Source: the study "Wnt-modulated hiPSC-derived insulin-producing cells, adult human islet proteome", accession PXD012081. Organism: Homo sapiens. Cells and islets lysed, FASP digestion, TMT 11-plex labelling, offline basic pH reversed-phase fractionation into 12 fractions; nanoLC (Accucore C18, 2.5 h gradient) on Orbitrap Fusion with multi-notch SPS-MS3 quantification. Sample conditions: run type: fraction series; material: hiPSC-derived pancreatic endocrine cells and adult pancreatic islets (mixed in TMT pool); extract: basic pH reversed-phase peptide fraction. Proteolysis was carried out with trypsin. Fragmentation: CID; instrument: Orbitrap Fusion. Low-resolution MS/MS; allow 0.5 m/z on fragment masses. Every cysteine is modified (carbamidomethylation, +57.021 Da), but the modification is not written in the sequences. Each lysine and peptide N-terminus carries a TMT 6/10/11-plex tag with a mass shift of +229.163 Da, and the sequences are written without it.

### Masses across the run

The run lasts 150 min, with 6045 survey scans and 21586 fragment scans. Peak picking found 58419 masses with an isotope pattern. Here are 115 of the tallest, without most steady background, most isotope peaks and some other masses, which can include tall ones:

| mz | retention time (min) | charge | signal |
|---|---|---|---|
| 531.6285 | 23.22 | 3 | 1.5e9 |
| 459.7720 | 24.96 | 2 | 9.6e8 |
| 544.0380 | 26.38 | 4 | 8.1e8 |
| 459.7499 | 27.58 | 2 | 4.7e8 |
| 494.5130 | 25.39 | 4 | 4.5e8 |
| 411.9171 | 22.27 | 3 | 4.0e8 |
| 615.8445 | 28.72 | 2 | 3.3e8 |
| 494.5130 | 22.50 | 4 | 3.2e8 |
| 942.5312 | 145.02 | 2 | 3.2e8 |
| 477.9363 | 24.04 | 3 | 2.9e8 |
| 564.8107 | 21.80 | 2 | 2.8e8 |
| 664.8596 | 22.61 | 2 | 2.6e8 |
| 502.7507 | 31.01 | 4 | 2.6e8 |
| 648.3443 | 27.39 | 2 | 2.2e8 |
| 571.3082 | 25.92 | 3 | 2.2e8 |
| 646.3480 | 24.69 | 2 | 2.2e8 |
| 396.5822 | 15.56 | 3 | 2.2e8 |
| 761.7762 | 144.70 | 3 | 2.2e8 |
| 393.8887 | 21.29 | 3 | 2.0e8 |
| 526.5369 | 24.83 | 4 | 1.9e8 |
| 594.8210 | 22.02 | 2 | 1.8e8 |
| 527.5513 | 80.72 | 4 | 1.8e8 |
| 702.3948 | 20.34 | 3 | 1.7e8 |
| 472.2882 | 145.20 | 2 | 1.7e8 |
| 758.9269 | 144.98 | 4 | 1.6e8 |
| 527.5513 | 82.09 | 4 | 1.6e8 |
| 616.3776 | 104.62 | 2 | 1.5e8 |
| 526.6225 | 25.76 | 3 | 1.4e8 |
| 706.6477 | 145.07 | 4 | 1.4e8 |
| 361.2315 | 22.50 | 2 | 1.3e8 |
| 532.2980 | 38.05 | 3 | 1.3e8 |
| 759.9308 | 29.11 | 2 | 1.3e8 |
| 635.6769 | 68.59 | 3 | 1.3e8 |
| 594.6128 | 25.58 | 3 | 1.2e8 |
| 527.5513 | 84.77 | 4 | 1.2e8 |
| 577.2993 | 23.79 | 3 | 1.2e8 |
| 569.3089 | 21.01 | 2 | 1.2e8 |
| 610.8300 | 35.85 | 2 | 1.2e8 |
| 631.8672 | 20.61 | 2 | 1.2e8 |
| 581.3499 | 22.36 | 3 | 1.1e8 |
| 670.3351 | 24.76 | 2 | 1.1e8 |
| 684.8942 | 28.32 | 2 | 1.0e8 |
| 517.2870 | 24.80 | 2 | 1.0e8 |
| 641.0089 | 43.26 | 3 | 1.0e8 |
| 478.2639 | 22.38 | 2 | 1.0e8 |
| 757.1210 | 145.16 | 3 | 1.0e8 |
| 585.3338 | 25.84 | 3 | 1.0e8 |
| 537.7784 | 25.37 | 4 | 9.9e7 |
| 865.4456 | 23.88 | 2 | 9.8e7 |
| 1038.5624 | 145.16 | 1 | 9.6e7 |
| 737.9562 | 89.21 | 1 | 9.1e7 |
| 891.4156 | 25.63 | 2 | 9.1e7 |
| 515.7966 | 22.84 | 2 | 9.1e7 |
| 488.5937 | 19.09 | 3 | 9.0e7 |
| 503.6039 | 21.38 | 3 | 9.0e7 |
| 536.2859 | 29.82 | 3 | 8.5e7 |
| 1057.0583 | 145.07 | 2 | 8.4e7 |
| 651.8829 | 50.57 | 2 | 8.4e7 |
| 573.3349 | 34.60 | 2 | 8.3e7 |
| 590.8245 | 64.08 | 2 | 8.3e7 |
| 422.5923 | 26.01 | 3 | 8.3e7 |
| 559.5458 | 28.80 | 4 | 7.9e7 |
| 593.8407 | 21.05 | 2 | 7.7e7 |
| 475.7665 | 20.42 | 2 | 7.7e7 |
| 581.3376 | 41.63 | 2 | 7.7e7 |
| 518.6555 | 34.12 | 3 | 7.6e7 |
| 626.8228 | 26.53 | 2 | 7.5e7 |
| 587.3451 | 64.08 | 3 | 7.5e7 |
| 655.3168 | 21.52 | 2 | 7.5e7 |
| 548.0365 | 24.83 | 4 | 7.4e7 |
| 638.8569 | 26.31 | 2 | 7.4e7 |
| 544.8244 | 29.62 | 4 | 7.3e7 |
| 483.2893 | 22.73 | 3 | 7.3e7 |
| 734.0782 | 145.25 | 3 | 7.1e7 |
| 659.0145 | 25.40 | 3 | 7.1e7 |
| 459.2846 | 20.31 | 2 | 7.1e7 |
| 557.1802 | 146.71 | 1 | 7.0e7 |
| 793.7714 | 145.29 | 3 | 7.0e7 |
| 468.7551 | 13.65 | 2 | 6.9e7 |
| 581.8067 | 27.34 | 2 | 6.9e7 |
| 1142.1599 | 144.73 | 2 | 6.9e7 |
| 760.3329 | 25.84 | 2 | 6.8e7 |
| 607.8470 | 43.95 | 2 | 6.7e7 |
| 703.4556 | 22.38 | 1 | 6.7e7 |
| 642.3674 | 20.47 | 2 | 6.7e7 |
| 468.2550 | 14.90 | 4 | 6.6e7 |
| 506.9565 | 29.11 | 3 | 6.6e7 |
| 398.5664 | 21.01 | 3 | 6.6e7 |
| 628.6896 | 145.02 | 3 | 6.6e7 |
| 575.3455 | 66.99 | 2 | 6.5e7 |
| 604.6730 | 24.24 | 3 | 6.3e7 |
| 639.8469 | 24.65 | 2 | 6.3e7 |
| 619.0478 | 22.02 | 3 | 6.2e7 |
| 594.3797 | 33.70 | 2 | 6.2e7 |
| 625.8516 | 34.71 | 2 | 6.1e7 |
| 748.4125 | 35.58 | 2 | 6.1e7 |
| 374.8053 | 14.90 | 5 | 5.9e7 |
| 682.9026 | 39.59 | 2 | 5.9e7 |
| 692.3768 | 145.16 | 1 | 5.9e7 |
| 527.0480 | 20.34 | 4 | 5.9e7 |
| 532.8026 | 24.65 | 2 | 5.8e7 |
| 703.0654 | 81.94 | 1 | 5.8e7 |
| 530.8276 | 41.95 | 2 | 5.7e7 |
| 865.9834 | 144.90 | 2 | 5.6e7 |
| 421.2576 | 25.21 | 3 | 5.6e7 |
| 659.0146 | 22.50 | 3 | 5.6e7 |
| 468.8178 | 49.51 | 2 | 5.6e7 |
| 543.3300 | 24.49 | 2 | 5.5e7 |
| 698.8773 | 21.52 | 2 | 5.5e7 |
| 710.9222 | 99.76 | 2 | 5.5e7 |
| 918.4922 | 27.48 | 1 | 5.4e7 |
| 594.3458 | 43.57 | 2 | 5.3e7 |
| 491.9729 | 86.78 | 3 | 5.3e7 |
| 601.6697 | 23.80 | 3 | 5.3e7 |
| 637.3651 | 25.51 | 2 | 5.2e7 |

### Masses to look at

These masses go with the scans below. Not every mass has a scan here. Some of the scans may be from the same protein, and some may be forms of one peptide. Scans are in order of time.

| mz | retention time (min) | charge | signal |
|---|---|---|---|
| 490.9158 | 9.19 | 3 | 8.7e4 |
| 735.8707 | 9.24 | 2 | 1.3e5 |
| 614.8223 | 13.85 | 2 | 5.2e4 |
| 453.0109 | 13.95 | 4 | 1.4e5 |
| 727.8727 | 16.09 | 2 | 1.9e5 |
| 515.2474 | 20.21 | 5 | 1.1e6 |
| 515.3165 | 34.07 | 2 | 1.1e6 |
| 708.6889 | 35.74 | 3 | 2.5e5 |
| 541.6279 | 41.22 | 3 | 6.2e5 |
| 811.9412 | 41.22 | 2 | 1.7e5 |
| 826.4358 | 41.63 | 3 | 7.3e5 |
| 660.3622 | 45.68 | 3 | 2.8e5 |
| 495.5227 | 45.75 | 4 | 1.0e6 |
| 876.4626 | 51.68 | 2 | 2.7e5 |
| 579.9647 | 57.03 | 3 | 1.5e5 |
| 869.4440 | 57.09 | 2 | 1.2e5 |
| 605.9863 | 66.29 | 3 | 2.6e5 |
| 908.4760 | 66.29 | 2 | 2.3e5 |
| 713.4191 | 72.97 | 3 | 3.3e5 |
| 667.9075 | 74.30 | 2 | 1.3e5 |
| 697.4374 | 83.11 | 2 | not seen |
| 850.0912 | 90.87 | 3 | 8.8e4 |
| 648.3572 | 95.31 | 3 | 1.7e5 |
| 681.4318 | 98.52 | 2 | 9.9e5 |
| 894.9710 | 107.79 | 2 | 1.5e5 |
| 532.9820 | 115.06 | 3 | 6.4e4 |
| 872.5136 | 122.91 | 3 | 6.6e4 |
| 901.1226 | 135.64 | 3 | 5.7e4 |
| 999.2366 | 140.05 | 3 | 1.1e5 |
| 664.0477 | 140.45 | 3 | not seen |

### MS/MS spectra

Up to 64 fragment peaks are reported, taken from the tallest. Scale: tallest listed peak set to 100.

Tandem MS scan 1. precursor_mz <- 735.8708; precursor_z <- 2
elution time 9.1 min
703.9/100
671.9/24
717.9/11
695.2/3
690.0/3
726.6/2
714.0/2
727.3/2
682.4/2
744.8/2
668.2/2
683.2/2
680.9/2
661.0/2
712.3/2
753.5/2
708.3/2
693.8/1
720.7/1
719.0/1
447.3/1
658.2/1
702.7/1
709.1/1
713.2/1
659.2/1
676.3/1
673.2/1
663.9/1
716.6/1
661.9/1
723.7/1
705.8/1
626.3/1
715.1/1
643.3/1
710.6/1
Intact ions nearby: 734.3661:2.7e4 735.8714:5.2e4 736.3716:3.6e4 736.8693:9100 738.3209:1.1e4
Best hit: EM[+15.9949]QM[+15.9949]NEAK, probability 90%
Matched peaks: no ion series assigned

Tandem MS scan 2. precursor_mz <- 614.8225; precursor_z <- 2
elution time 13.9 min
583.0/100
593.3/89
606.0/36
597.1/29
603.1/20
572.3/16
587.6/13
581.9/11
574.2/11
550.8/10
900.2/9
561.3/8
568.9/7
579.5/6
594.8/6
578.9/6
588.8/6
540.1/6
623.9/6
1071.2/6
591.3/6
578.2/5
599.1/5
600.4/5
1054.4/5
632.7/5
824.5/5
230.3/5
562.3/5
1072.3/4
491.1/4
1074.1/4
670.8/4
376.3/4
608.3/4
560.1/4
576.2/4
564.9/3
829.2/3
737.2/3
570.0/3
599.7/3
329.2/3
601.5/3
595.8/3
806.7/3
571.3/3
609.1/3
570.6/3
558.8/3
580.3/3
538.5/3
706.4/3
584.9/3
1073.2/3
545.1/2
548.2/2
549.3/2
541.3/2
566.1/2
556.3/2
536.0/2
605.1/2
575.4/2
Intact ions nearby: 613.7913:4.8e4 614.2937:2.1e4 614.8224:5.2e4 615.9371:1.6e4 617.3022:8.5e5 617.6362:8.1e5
Best hit: VASSYSTER, probability 90%
Matched peaks: {"y7": 829.2, "y8": 900.2, "b1": 329.2, "b4": 574.2, "b5": 737.2, "b6": 824.5, "b8": 1054.4, "b4-H2O": 556.3, "precursor-H2O^2+": 606.0, "b4 13C": 575.4}

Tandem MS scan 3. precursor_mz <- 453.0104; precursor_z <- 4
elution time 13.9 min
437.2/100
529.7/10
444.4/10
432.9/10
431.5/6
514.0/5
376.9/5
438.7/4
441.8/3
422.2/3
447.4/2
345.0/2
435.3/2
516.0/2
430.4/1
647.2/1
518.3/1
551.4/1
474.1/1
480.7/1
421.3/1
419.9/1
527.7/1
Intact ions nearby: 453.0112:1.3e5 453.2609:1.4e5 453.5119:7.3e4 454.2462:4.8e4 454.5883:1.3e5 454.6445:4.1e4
Best hit: ATNSPKPHM[+15.9949]VPR, probability 90%
Matched peaks: {"y6^2+": 376.9, "b6^2+": 529.7}

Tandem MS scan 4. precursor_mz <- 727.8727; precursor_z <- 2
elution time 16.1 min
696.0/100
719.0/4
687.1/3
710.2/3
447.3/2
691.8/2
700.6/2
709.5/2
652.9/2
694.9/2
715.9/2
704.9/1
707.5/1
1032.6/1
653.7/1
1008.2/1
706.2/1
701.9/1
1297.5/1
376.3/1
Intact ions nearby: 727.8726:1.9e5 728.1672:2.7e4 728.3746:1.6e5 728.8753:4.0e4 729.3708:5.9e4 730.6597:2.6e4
Best hit: EMQM[+15.9949]NEAK, probability 50% / EM[+15.9949]QMNEAK, probability 40%
Localization is not certain.
Matched peaks under the best match: {"y1": 376.3, "y2": 447.3, "precursor-H2O^2+": 719.0}

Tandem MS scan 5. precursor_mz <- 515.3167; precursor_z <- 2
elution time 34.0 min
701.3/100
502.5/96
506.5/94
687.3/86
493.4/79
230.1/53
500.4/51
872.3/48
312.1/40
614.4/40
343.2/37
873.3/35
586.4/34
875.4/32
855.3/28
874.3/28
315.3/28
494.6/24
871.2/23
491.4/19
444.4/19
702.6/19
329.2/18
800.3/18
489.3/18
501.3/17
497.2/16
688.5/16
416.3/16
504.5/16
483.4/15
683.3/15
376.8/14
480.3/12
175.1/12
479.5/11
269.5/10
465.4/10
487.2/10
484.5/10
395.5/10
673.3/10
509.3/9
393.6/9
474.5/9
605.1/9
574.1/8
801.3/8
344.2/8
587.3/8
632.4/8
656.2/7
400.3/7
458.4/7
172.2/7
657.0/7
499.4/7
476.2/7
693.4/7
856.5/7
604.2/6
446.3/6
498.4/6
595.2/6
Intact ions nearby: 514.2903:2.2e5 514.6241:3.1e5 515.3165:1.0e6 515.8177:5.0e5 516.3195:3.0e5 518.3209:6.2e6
Best hit: ITGLSPGR, probability 99%
Matched peaks: {"y1": 175.1, "y3": 329.2, "y6": 586.4, "y7": 687.3, "b1": 343.2, "b2": 444.4, "b4": 614.4, "b5": 701.3, "b7": 855.3, "b3-H2O": 483.4, "b5-H2O": 683.3, "a1": 315.3, "y4 or a2": 416.3, "precursor-H2O^2+": 506.5, "y6 13C": 587.3, "b7 13C": 856.5}

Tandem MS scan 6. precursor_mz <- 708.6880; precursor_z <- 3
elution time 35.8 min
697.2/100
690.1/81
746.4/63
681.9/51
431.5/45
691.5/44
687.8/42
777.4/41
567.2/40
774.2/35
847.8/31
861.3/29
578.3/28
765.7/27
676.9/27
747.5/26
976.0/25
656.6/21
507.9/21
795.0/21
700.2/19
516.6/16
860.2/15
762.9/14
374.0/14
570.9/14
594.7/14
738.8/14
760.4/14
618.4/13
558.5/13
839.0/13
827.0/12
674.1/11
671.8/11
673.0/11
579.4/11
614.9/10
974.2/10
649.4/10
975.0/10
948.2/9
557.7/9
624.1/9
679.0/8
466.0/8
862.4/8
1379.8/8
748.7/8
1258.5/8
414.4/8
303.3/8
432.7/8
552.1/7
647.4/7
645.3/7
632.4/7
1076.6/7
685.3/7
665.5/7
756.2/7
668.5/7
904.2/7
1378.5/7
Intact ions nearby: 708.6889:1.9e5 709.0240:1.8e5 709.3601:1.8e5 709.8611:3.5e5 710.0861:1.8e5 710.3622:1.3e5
Best hit: SQSDLTSTTNNPAFQQR, probability 99%
Matched peaks: {"y2": 303.3, "y4": 578.3, "y5": 649.4, "y6": 746.4, "y6^2+": 374.0, "y7": 860.2, "y16^2+": 904.2, "b4": 647.4, "b5": 760.4, "b6": 861.3, "b11": 1378.5, "b11^2+": 690.1, "b13^2+": 774.2, "b14^2+": 847.8, "b9-H2O^2+": 567.2, "y3 or b6^2+": 431.5, "y4 13C": 579.4, "y6 13C": 747.5, "b6 13C": 862.4}

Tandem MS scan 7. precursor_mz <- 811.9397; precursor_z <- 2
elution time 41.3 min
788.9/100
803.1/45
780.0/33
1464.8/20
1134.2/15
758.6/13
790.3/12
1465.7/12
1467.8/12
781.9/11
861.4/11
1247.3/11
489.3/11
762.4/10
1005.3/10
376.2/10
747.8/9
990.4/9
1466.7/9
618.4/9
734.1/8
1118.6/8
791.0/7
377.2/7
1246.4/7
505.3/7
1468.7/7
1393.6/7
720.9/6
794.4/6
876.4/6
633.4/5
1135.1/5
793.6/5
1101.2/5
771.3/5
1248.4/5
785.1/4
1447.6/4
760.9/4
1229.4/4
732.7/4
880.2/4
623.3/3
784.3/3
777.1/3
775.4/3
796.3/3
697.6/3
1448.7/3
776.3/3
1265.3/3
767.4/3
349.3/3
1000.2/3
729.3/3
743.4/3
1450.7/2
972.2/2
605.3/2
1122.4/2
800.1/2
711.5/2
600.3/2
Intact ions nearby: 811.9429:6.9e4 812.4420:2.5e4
Best hit: FQQENEELK, probability 99%
Matched peaks: {"y1": 376.2, "y2": 489.3, "y3": 618.4, "y5": 861.4, "y6": 990.4, "y7": 1118.6, "b2": 505.3, "b3": 633.4, "b4": 762.4, "b5": 876.4, "b6": 1005.3, "y3-H2O": 600.3, "y4-H2O": 729.3, "a1": 349.3, "a3": 605.3, "precursor-H2O^2+": 803.1}

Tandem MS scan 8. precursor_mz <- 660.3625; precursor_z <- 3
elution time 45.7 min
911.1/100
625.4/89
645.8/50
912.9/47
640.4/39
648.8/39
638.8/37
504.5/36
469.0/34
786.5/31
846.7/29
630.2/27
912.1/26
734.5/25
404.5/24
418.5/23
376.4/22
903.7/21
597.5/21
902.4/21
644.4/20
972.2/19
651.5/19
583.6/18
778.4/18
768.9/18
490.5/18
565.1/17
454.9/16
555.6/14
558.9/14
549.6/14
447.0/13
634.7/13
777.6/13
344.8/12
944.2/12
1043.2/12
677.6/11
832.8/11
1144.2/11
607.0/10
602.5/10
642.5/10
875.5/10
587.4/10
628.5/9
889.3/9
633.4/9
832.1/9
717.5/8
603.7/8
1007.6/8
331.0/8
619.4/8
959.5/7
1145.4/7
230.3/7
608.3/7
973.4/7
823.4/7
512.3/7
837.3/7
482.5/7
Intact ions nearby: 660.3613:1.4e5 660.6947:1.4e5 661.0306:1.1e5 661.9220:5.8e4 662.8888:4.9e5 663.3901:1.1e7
Best hit: KTFTAWCNSHLR, probability 99%
Matched peaks: {"y4": 512.3, "y6": 786.5, "b1": 587.4, "b2^2+": 344.8, "b3^2+": 418.5, "b4^2+": 469.0, "b5": 1007.6, "b5^2+": 504.5, "b6^2+": 597.5, "b7^2+": 677.6, "b8^2+": 734.5, "b9^2+": 778.4, "b10^2+": 846.7, "b11^3+": 602.5, "b9-H2O^2+": 768.9, "b10-H2O^2+": 837.3}

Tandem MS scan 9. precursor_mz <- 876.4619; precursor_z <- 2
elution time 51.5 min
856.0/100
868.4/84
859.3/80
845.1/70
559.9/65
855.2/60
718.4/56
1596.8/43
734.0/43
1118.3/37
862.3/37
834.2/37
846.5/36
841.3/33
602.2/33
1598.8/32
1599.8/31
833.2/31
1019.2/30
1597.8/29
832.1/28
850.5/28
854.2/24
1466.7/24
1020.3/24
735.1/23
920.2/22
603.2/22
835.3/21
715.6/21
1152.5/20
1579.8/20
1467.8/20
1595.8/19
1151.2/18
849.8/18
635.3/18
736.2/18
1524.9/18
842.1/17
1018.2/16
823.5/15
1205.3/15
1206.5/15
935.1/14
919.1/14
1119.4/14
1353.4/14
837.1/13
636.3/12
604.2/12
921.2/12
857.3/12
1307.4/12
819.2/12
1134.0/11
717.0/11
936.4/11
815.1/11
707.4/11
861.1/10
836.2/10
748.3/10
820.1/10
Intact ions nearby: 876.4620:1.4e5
Best hit: GCTSVVTSESNIIR, probability 60% / EIFNMARDQRSR, probability 5%
Another sequence also explains some of the peaks.
Matched peaks under the best match: {"y5": 602.2, "y8": 919.1, "y9": 1018.2, "b4": 635.3, "b5": 734.0, "b6": 833.2, "b6-H2O": 815.1, "b5 13C": 735.1}

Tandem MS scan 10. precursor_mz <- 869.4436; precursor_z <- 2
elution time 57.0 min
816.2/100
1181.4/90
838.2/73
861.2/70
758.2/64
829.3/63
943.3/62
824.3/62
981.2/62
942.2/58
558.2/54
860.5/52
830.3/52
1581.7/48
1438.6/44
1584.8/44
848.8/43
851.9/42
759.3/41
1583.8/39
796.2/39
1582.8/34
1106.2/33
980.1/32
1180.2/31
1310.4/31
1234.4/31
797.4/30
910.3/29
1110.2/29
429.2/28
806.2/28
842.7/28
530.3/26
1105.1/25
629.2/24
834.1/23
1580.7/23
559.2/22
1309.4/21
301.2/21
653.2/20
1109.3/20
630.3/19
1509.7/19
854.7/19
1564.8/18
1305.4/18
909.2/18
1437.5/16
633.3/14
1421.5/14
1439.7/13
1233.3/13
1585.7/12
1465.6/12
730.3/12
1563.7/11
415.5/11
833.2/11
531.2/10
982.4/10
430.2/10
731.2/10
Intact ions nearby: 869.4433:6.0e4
Best hit: AQEAEALYQACVR, probability 99%
Matched peaks: {"y5": 633.3, "y6": 796.2, "y7": 909.2, "y8": 980.1, "y9": 1109.3, "y10": 1180.2, "y11": 1309.4, "y12": 1437.5, "b1": 301.2, "b2": 429.2, "b3": 558.2, "b4": 629.2, "b5": 758.2, "b6": 829.3, "b7": 942.2, "b9": 1233.3, "b12": 1563.7, "a3": 530.3, "a5": 730.3, "precursor-H2O^2+": 860.5, "b2 13C": 430.2, "b3 13C": 559.2, "b5 13C": 759.3}

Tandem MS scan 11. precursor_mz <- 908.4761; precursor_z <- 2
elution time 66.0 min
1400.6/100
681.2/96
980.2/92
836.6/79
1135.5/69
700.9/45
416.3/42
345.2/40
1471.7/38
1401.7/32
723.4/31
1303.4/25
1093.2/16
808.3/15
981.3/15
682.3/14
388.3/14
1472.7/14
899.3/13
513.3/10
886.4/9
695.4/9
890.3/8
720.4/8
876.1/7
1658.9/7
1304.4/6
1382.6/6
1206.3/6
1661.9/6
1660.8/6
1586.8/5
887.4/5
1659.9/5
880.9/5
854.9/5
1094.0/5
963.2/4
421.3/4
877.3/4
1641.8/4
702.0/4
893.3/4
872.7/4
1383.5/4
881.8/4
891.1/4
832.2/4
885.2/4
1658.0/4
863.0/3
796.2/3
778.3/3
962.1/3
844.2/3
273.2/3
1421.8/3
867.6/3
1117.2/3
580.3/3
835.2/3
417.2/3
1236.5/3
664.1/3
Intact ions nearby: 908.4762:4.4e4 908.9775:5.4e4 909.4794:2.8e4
Best hit: DAPPLLPSDTGQGYR, probability 99%
Matched peaks: {"y5": 580.3, "y6": 681.2, "y7": 796.2, "y9": 980.2, "y10": 1093.2, "y12": 1303.4, "y13": 1400.6, "y13^2+": 700.9, "y14": 1471.7, "b1": 345.2, "b2": 416.3, "b3": 513.3, "b5": 723.4, "b6": 836.6, "b9": 1135.5, "b10": 1236.5, "b12": 1421.8, "b14": 1641.8, "y6-NH3": 664.1, "y7-H2O": 778.3, "y13-H2O": 1382.6, "a2": 388.3, "a5": 695.4, "a6": 808.3, "precursor-H2O^2+": 899.3, "b2 13C": 417.2, "y6 13C": 682.3, "y9 13C": 981.3, "y10 13C": 1094.0, "y12 13C": 1304.4, "y13-H2O 13C": 1383.5, "y13 13C": 1401.7, "y14 13C": 1472.7}

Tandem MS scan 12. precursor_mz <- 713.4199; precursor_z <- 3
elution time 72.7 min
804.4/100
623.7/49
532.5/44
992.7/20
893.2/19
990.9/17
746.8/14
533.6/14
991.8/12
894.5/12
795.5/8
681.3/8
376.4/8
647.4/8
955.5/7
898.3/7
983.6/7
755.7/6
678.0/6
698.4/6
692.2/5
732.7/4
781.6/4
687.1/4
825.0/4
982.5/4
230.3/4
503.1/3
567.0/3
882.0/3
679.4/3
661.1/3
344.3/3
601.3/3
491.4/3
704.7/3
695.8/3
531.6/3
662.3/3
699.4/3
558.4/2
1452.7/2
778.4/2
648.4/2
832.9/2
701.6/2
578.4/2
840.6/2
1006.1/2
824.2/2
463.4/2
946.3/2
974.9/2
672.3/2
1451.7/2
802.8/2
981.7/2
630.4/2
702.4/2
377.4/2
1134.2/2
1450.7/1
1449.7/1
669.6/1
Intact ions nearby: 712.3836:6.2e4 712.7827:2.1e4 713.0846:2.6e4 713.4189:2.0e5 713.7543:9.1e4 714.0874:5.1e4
Best hit: NFSTVDIQKN[+0.9840]GVK, probability 99%
Matched peaks: {"y1": 376.4, "y3": 532.5, "y4": 647.4, "y5^2+": 503.1, "y6^2+": 567.0, "y7^2+": 623.7, "y8^2+": 681.3, "y12^2+": 898.3, "b1": 344.3, "b2": 491.4, "b3": 578.4, "b4": 679.4, "b5": 778.4, "b6": 893.2, "b9^2+": 746.8, "b10^2+": 804.4, "b12^2+": 882.0, "y1 13C": 377.4, "y3 13C": 533.6, "y4 13C": 648.4}

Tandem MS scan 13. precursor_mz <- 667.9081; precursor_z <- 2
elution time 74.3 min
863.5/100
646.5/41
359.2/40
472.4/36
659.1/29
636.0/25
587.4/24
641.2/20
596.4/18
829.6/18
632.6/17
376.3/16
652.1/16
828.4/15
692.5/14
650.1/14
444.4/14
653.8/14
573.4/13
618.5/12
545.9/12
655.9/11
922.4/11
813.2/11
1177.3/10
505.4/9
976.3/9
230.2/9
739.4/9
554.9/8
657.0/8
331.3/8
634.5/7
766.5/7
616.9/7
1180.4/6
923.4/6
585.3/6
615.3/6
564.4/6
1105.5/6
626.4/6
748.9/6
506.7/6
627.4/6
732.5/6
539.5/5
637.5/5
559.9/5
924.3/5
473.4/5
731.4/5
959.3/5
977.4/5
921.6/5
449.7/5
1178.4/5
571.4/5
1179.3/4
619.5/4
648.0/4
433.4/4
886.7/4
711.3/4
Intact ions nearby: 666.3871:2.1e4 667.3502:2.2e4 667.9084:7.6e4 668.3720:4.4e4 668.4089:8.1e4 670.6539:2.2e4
Best hit: EIPGIGYK, probability 99%
Matched peaks: {"y1": 376.3, "y3": 596.4, "y5": 766.5, "y6": 863.5, "b1": 359.2, "b2": 472.4, "b4": 626.4, "b5": 739.4, "y4-NH3": 692.5, "a1": 331.3, "a2": 444.4, "precursor-H2O^2+": 659.1, "b2 13C": 473.4}

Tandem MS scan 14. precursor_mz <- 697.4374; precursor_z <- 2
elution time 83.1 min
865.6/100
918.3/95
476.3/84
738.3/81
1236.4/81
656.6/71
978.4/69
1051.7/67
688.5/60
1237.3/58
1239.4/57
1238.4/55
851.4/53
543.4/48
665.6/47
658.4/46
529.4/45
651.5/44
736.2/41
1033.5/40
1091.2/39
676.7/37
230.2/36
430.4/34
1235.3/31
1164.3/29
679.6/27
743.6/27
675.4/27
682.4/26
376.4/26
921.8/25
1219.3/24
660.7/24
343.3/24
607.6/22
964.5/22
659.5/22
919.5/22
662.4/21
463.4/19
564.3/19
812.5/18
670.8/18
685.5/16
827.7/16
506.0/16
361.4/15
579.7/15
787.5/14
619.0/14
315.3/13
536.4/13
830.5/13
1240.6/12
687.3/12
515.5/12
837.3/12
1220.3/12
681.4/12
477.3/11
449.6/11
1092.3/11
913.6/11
Best hit: LSLLSSTSK, probability 99%
Matched peaks: {"y1": 376.4, "y2": 463.4, "y3": 564.3, "y4": 651.5, "y5": 738.3, "y6": 851.4, "y7": 964.5, "y8": 1051.7, "b1": 343.3, "b2": 430.4, "b3": 543.4, "b4": 656.6, "b5": 743.6, "b6": 830.5, "b6-H2O": 812.5, "b7-H2O": 913.6, "a1": 315.3, "a3": 515.5, "precursor-H2O^2+": 688.5}

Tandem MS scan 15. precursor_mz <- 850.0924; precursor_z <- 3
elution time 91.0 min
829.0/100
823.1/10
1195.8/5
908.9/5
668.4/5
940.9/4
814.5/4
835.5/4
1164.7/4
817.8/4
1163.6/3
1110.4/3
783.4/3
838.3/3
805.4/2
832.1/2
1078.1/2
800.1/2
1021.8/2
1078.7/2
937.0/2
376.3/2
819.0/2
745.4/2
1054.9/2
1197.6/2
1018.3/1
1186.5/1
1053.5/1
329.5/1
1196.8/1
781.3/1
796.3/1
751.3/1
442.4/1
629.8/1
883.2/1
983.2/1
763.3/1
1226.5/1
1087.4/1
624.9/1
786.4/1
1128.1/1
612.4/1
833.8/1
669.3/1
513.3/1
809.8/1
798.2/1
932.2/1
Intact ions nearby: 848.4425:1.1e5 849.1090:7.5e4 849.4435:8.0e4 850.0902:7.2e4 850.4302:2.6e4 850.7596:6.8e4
Best hit: no peptide assigned

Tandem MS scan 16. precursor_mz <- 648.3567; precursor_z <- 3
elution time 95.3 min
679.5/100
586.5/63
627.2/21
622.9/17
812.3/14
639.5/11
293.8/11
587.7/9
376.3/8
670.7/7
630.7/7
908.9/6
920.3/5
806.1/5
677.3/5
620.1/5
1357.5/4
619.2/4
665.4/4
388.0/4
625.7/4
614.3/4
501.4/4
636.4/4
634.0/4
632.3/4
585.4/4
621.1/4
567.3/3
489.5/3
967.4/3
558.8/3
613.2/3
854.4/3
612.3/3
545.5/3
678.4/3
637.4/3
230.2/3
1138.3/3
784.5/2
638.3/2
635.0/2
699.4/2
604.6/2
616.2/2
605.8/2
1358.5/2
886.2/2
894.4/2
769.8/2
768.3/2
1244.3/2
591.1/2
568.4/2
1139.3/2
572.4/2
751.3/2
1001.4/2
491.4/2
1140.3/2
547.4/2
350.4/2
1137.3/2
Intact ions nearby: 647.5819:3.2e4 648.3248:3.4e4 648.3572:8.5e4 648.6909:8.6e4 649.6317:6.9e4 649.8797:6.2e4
Best hit: SYSSSLM[+15.9949]DQIPIK, probability 99%
Matched peaks: {"y1": 376.3, "y2": 489.5, "y3": 586.5, "y3^2+": 293.8, "y4": 699.4, "y7^2+": 545.5, "b3": 567.3, "b6": 854.4, "b7^2+": 501.4, "b8^2+": 558.8, "b9^2+": 622.9, "b10": 1357.5, "b10^2+": 679.5, "b12^2+": 784.5, "b10 13C": 1358.5}

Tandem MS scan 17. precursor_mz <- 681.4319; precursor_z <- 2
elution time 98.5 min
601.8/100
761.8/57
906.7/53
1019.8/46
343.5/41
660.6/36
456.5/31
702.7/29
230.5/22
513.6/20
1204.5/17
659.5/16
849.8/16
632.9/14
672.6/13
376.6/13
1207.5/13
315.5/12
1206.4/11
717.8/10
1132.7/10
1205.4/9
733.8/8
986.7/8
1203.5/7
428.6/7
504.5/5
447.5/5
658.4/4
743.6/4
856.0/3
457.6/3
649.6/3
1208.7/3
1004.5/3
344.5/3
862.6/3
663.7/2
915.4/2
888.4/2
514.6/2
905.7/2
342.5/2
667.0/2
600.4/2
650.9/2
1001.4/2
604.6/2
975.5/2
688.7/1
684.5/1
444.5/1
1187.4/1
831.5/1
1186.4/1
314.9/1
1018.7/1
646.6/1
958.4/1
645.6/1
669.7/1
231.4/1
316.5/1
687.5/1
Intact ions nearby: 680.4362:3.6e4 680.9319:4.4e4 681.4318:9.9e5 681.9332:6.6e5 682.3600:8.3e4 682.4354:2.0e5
Best hit: LIGFTPGAK, probability 99%
Matched peaks: {"y1": 376.6, "y2": 447.5, "y3": 504.5, "y4": 601.8, "y5": 702.7, "y6": 849.8, "y7": 906.7, "y8": 1019.8, "b1": 343.5, "b2": 456.5, "b3": 513.6, "b4": 660.6, "b5": 761.8, "b8": 986.7, "b5-H2O": 743.6, "a1": 315.5, "a2": 428.6, "precursor-H2O^2+": 672.6, "b2 13C": 457.6, "b3 13C": 514.6}

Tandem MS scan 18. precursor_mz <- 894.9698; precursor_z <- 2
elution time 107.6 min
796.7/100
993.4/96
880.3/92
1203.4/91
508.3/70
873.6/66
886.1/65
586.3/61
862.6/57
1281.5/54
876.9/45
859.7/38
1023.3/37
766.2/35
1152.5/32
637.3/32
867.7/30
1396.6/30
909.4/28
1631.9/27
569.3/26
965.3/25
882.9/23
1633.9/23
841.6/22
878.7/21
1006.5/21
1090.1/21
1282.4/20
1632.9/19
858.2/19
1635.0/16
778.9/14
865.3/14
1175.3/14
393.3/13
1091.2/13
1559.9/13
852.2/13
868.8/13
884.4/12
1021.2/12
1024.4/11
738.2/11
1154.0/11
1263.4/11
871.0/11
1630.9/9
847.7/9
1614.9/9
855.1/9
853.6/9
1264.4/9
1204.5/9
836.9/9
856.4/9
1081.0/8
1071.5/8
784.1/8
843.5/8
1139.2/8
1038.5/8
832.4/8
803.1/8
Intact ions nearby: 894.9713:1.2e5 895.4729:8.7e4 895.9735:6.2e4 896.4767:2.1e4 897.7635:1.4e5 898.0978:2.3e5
Best hit: YDEENLPIPNSLR, probability 99%
Matched peaks: {"y5": 586.3, "y7": 796.7, "y8": 909.4, "y9": 1023.3, "y10": 1152.5, "y11": 1281.5, "y12": 1396.6, "b1": 393.3, "b2": 508.3, "b3": 637.3, "b4": 766.2, "b5": 880.3, "b6": 993.4, "b8": 1203.4, "b12": 1614.9, "y5-NH3": 569.3, "y9-NH3": 1006.5, "a4": 738.2, "a5": 852.2, "precursor-H2O^2+": 886.1, "y9 13C": 1024.4, "b8 13C": 1204.5, "y11 13C": 1282.4}

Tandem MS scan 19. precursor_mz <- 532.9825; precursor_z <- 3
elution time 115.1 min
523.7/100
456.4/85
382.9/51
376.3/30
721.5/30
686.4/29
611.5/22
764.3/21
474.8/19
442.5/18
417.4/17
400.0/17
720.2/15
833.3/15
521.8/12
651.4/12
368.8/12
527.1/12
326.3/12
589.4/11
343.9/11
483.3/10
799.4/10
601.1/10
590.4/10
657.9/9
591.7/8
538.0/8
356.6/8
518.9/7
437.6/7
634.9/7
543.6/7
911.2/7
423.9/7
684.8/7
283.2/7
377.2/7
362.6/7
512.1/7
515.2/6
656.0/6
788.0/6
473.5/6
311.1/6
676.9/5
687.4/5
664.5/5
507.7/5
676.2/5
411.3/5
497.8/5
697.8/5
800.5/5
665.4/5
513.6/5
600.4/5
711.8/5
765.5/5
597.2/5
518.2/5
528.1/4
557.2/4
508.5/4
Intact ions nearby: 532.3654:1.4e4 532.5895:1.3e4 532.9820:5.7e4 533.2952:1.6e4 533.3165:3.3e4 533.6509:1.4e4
Best hit: HNLGIFYFK, probability 98%
Matched peaks: {"y1": 376.3, "y3": 686.4, "y3^2+": 343.9, "y4": 833.3, "y4^2+": 417.4, "b4": 651.4, "b4^2+": 326.3, "b5": 764.3, "b5^2+": 382.9, "b6^2+": 456.4, "b7^2+": 538.0, "b8^2+": 611.5, "precursor-H2O^3+": 527.1, "y1 13C": 377.2, "y3 13C": 687.4, "b5 13C": 765.5}

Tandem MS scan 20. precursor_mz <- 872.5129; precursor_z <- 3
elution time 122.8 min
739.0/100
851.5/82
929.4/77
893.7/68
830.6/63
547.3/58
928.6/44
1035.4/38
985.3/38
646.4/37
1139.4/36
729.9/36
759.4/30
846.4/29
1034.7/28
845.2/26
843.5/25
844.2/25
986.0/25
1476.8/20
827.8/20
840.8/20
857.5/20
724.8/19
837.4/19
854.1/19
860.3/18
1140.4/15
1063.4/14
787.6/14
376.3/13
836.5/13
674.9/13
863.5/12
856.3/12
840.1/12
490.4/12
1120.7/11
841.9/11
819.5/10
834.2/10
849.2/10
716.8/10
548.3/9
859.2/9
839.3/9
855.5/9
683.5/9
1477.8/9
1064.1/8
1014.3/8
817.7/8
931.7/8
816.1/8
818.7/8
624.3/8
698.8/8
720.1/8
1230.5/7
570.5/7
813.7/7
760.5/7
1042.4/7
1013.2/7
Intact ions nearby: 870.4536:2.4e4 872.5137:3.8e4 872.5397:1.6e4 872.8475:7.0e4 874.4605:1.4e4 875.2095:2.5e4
Best hit: KVSEESETQPLVALVGNK, probability 99%
Matched peaks: {"y1": 376.3, "y2": 490.4, "y3": 547.3, "y4": 646.4, "y5": 759.4, "y6": 830.6, "y9^2+": 570.5, "y14^2+": 857.5, "b7^2+": 624.3, "b8^2+": 674.9, "b9": 1476.8, "b9^2+": 739.0, "b10^2+": 787.6, "b11^2+": 844.2, "b12^2+": 893.7, "b14^2+": 986.0, "b15^2+": 1035.4, "b17^2+": 1120.7, "b7-NH3": 1230.5, "b9-H2O^2+": 729.9, "b13^2+ or y7": 929.4, "y3 13C": 548.3, "y5 13C": 760.5, "b9 13C": 1477.8}

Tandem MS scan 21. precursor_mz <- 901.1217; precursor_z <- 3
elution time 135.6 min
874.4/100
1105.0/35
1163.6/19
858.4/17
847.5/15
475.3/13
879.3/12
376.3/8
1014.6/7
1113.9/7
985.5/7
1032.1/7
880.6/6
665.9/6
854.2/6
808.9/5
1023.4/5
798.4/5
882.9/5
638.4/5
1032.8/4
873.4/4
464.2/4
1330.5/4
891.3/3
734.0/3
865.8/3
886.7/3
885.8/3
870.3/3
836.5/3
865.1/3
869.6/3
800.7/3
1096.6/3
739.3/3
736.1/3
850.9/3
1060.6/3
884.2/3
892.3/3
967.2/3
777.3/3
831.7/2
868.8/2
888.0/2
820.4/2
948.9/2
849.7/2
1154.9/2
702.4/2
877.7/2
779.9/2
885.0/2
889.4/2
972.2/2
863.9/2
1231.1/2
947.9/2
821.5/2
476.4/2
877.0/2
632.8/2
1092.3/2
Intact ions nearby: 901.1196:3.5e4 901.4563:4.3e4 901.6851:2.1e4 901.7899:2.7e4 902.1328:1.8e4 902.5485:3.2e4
Best hit: YAPSENGPN[+0.9840]GISAEVMDTYVK, probability 60% / YAPSEN[+0.9840]GPNGISAEVMDTYVK, probability 30%
Localization is not certain.
Matched peaks under the best match: {"y1": 376.3, "y2": 475.3, "y3": 638.4, "y6": 985.5, "b2": 464.2, "b5": 777.3, "b11^2+": 665.9, "b20^2+": 1163.6, "y5-H2O": 836.5, "b6-H2O": 873.4, "b6-NH3": 874.4, "b19-H2O^2+": 1105.0, "y2 13C": 476.4}

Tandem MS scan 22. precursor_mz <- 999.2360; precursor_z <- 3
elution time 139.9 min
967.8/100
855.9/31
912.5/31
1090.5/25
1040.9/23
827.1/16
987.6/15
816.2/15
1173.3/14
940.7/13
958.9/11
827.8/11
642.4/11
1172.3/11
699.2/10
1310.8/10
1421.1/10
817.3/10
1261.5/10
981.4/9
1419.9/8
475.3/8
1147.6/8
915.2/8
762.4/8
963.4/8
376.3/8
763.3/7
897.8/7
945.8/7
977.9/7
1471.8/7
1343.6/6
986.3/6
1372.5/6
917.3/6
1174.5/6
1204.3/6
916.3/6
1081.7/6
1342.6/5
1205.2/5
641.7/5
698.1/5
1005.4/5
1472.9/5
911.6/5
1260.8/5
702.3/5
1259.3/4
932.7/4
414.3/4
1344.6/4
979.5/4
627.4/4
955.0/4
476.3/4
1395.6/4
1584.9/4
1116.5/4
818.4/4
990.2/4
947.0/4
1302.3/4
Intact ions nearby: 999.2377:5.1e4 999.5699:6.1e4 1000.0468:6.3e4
Best hit: NNKPNAGQIQEGIGEAVN[+0.9840]NIVK, probability 25% / NNKPNAGQIQEGIGEAVNNIVK isolated at M+1, probability 20% / N[+0.9840]NKPNAGQIQEGIGEAVNNIVK, probability 20% / NN[+0.9840]KPNAGQIQEGIGEAVNNIVK, probability 15%
The extra dalton could be deamidation or an isotope peak.
Matched peaks under the best match: {"y1": 376.3, "y2": 475.3, "y4": 702.3, "y7": 987.6, "y8": 1116.5, "y9": 1173.3, "y11": 1343.6, "b4": 912.5, "b9": 1395.6, "b10^2+": 762.4, "b11^2+": 827.1, "b12^2+": 855.9, "b14^2+": 940.7, "b16^2+": 1040.9, "b17^2+": 1090.5, "b18^2+": 1147.6, "b20^2+": 1261.5, "b21^2+": 1310.8, "y9 13C": 1174.5, "y11 13C": 1344.6}

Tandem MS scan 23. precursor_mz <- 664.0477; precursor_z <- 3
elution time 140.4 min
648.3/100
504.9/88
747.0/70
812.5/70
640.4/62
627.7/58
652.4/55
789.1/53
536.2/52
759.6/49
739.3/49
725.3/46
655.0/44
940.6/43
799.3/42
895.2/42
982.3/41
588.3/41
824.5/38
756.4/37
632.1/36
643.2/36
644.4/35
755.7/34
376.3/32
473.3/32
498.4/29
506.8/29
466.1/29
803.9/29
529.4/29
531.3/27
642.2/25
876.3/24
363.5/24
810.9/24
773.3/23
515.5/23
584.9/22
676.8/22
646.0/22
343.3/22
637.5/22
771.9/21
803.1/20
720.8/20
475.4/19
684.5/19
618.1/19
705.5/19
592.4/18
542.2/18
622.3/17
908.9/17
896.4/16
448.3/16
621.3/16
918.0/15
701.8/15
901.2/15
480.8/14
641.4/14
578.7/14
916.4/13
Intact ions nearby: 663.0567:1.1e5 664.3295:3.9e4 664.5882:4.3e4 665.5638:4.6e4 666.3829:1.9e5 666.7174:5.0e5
Best hit: LPTVVQDLGLHDGIQR, probability 99%
Matched peaks: {"y4": 473.3, "y5": 588.3, "y8": 895.2, "y8^2+": 448.3, "y9^2+": 504.9, "y15^2+": 824.5, "b1": 343.3, "b4": 640.4, "b5": 739.3, "b7": 982.3, "b11^2+": 701.8, "b12^2+": 759.6, "b15^2+": 908.9, "b4-H2O": 622.3, "y6 or y13^2+": 725.3, "b4 13C": 641.4, "y8 13C": 896.4}

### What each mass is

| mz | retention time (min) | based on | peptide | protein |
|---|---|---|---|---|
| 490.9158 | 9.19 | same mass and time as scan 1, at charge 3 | EM[+15.9949]QM[+15.9949]NEAK | ATG16L1 |
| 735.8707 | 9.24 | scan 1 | EM[+15.9949]QM[+15.9949]NEAK | ATG16L1 |
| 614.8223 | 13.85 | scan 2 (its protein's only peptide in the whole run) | VASSYSTER | BCLAF3 (rests on one peptide) |
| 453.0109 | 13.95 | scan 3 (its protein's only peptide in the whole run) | ATNSPKPHM[+15.9949]VPR | ANKRD17 (rests on one peptide) |
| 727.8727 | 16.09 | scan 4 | EMQM[+15.9949]NEAK (site uncertain) | ATG16L1 |
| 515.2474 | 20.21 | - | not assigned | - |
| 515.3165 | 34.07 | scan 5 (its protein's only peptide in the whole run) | ITGLSPGR | SPNS1 (rests on one peptide) |
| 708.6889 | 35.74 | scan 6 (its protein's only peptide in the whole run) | SQSDLTSTTNNPAFQQR | KAT6B (rests on one peptide) |
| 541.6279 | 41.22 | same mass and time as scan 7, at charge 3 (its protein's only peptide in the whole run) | FQQENEELK | MTUS1 (rests on one peptide) |
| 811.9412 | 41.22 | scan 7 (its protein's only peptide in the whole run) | FQQENEELK | MTUS1 (rests on one peptide) |
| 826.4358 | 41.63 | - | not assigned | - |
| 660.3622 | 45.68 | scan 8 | KTFTAWCNSHLR | ACTN1 (or a close relative) |
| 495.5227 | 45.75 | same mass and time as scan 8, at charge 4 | KTFTAWCNSHLR | ACTN1 (or a close relative) |
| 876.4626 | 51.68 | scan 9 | GCTSVVTSESNIIR (uncertain) | ZNF292, if the peptide is right |
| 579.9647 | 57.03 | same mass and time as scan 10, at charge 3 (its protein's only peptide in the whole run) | AQEAEALYQACVR | GMIP (rests on one peptide) |
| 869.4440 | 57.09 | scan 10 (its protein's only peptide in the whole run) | AQEAEALYQACVR | GMIP (rests on one peptide) |
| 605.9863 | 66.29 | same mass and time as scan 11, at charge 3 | DAPPLLPSDTGQGYR | DMAP1 |
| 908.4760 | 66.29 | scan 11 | DAPPLLPSDTGQGYR | DMAP1 |
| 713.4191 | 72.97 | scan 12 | NFSTVDIQKN[+0.9840]GVK | MSH2 |
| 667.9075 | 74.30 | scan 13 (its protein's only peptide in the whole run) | EIPGIGYK | POLI (rests on one peptide) |
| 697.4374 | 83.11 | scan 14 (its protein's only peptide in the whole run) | LSLLSSTSK | TFAP2A (or a close relative) (rests on one peptide) |
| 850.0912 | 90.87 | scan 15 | not assigned | - |
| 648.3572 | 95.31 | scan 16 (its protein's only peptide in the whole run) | SYSSSLM[+15.9949]DQIPIK | INTS2 (rests on one peptide) |
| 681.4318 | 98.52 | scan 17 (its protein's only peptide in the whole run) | LIGFTPGAK | TMEM94 (rests on one peptide) |
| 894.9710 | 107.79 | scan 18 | YDEENLPIPNSLR | ZNF292 |
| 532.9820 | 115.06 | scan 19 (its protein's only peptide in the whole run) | HNLGIFYFK | CNOT10 (rests on one peptide) |
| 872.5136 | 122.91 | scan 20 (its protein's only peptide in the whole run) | KVSEESETQPLVALVGNK | RAB28 (rests on one peptide) |
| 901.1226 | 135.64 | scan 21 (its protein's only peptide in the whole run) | YAPSENGPN[+0.9840]GISAEVMDTYVK (site uncertain) | PIK3C3 (rests on one peptide) |
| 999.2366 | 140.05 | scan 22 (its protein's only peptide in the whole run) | NNKPNAGQIQEGIGEAVN[+0.9840]NIVK (uncertain) | DENND5B (rests on one peptide) |
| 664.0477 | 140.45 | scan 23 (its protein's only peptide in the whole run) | LPTVVQDLGLHDGIQR | NDST2 (rests on one peptide) |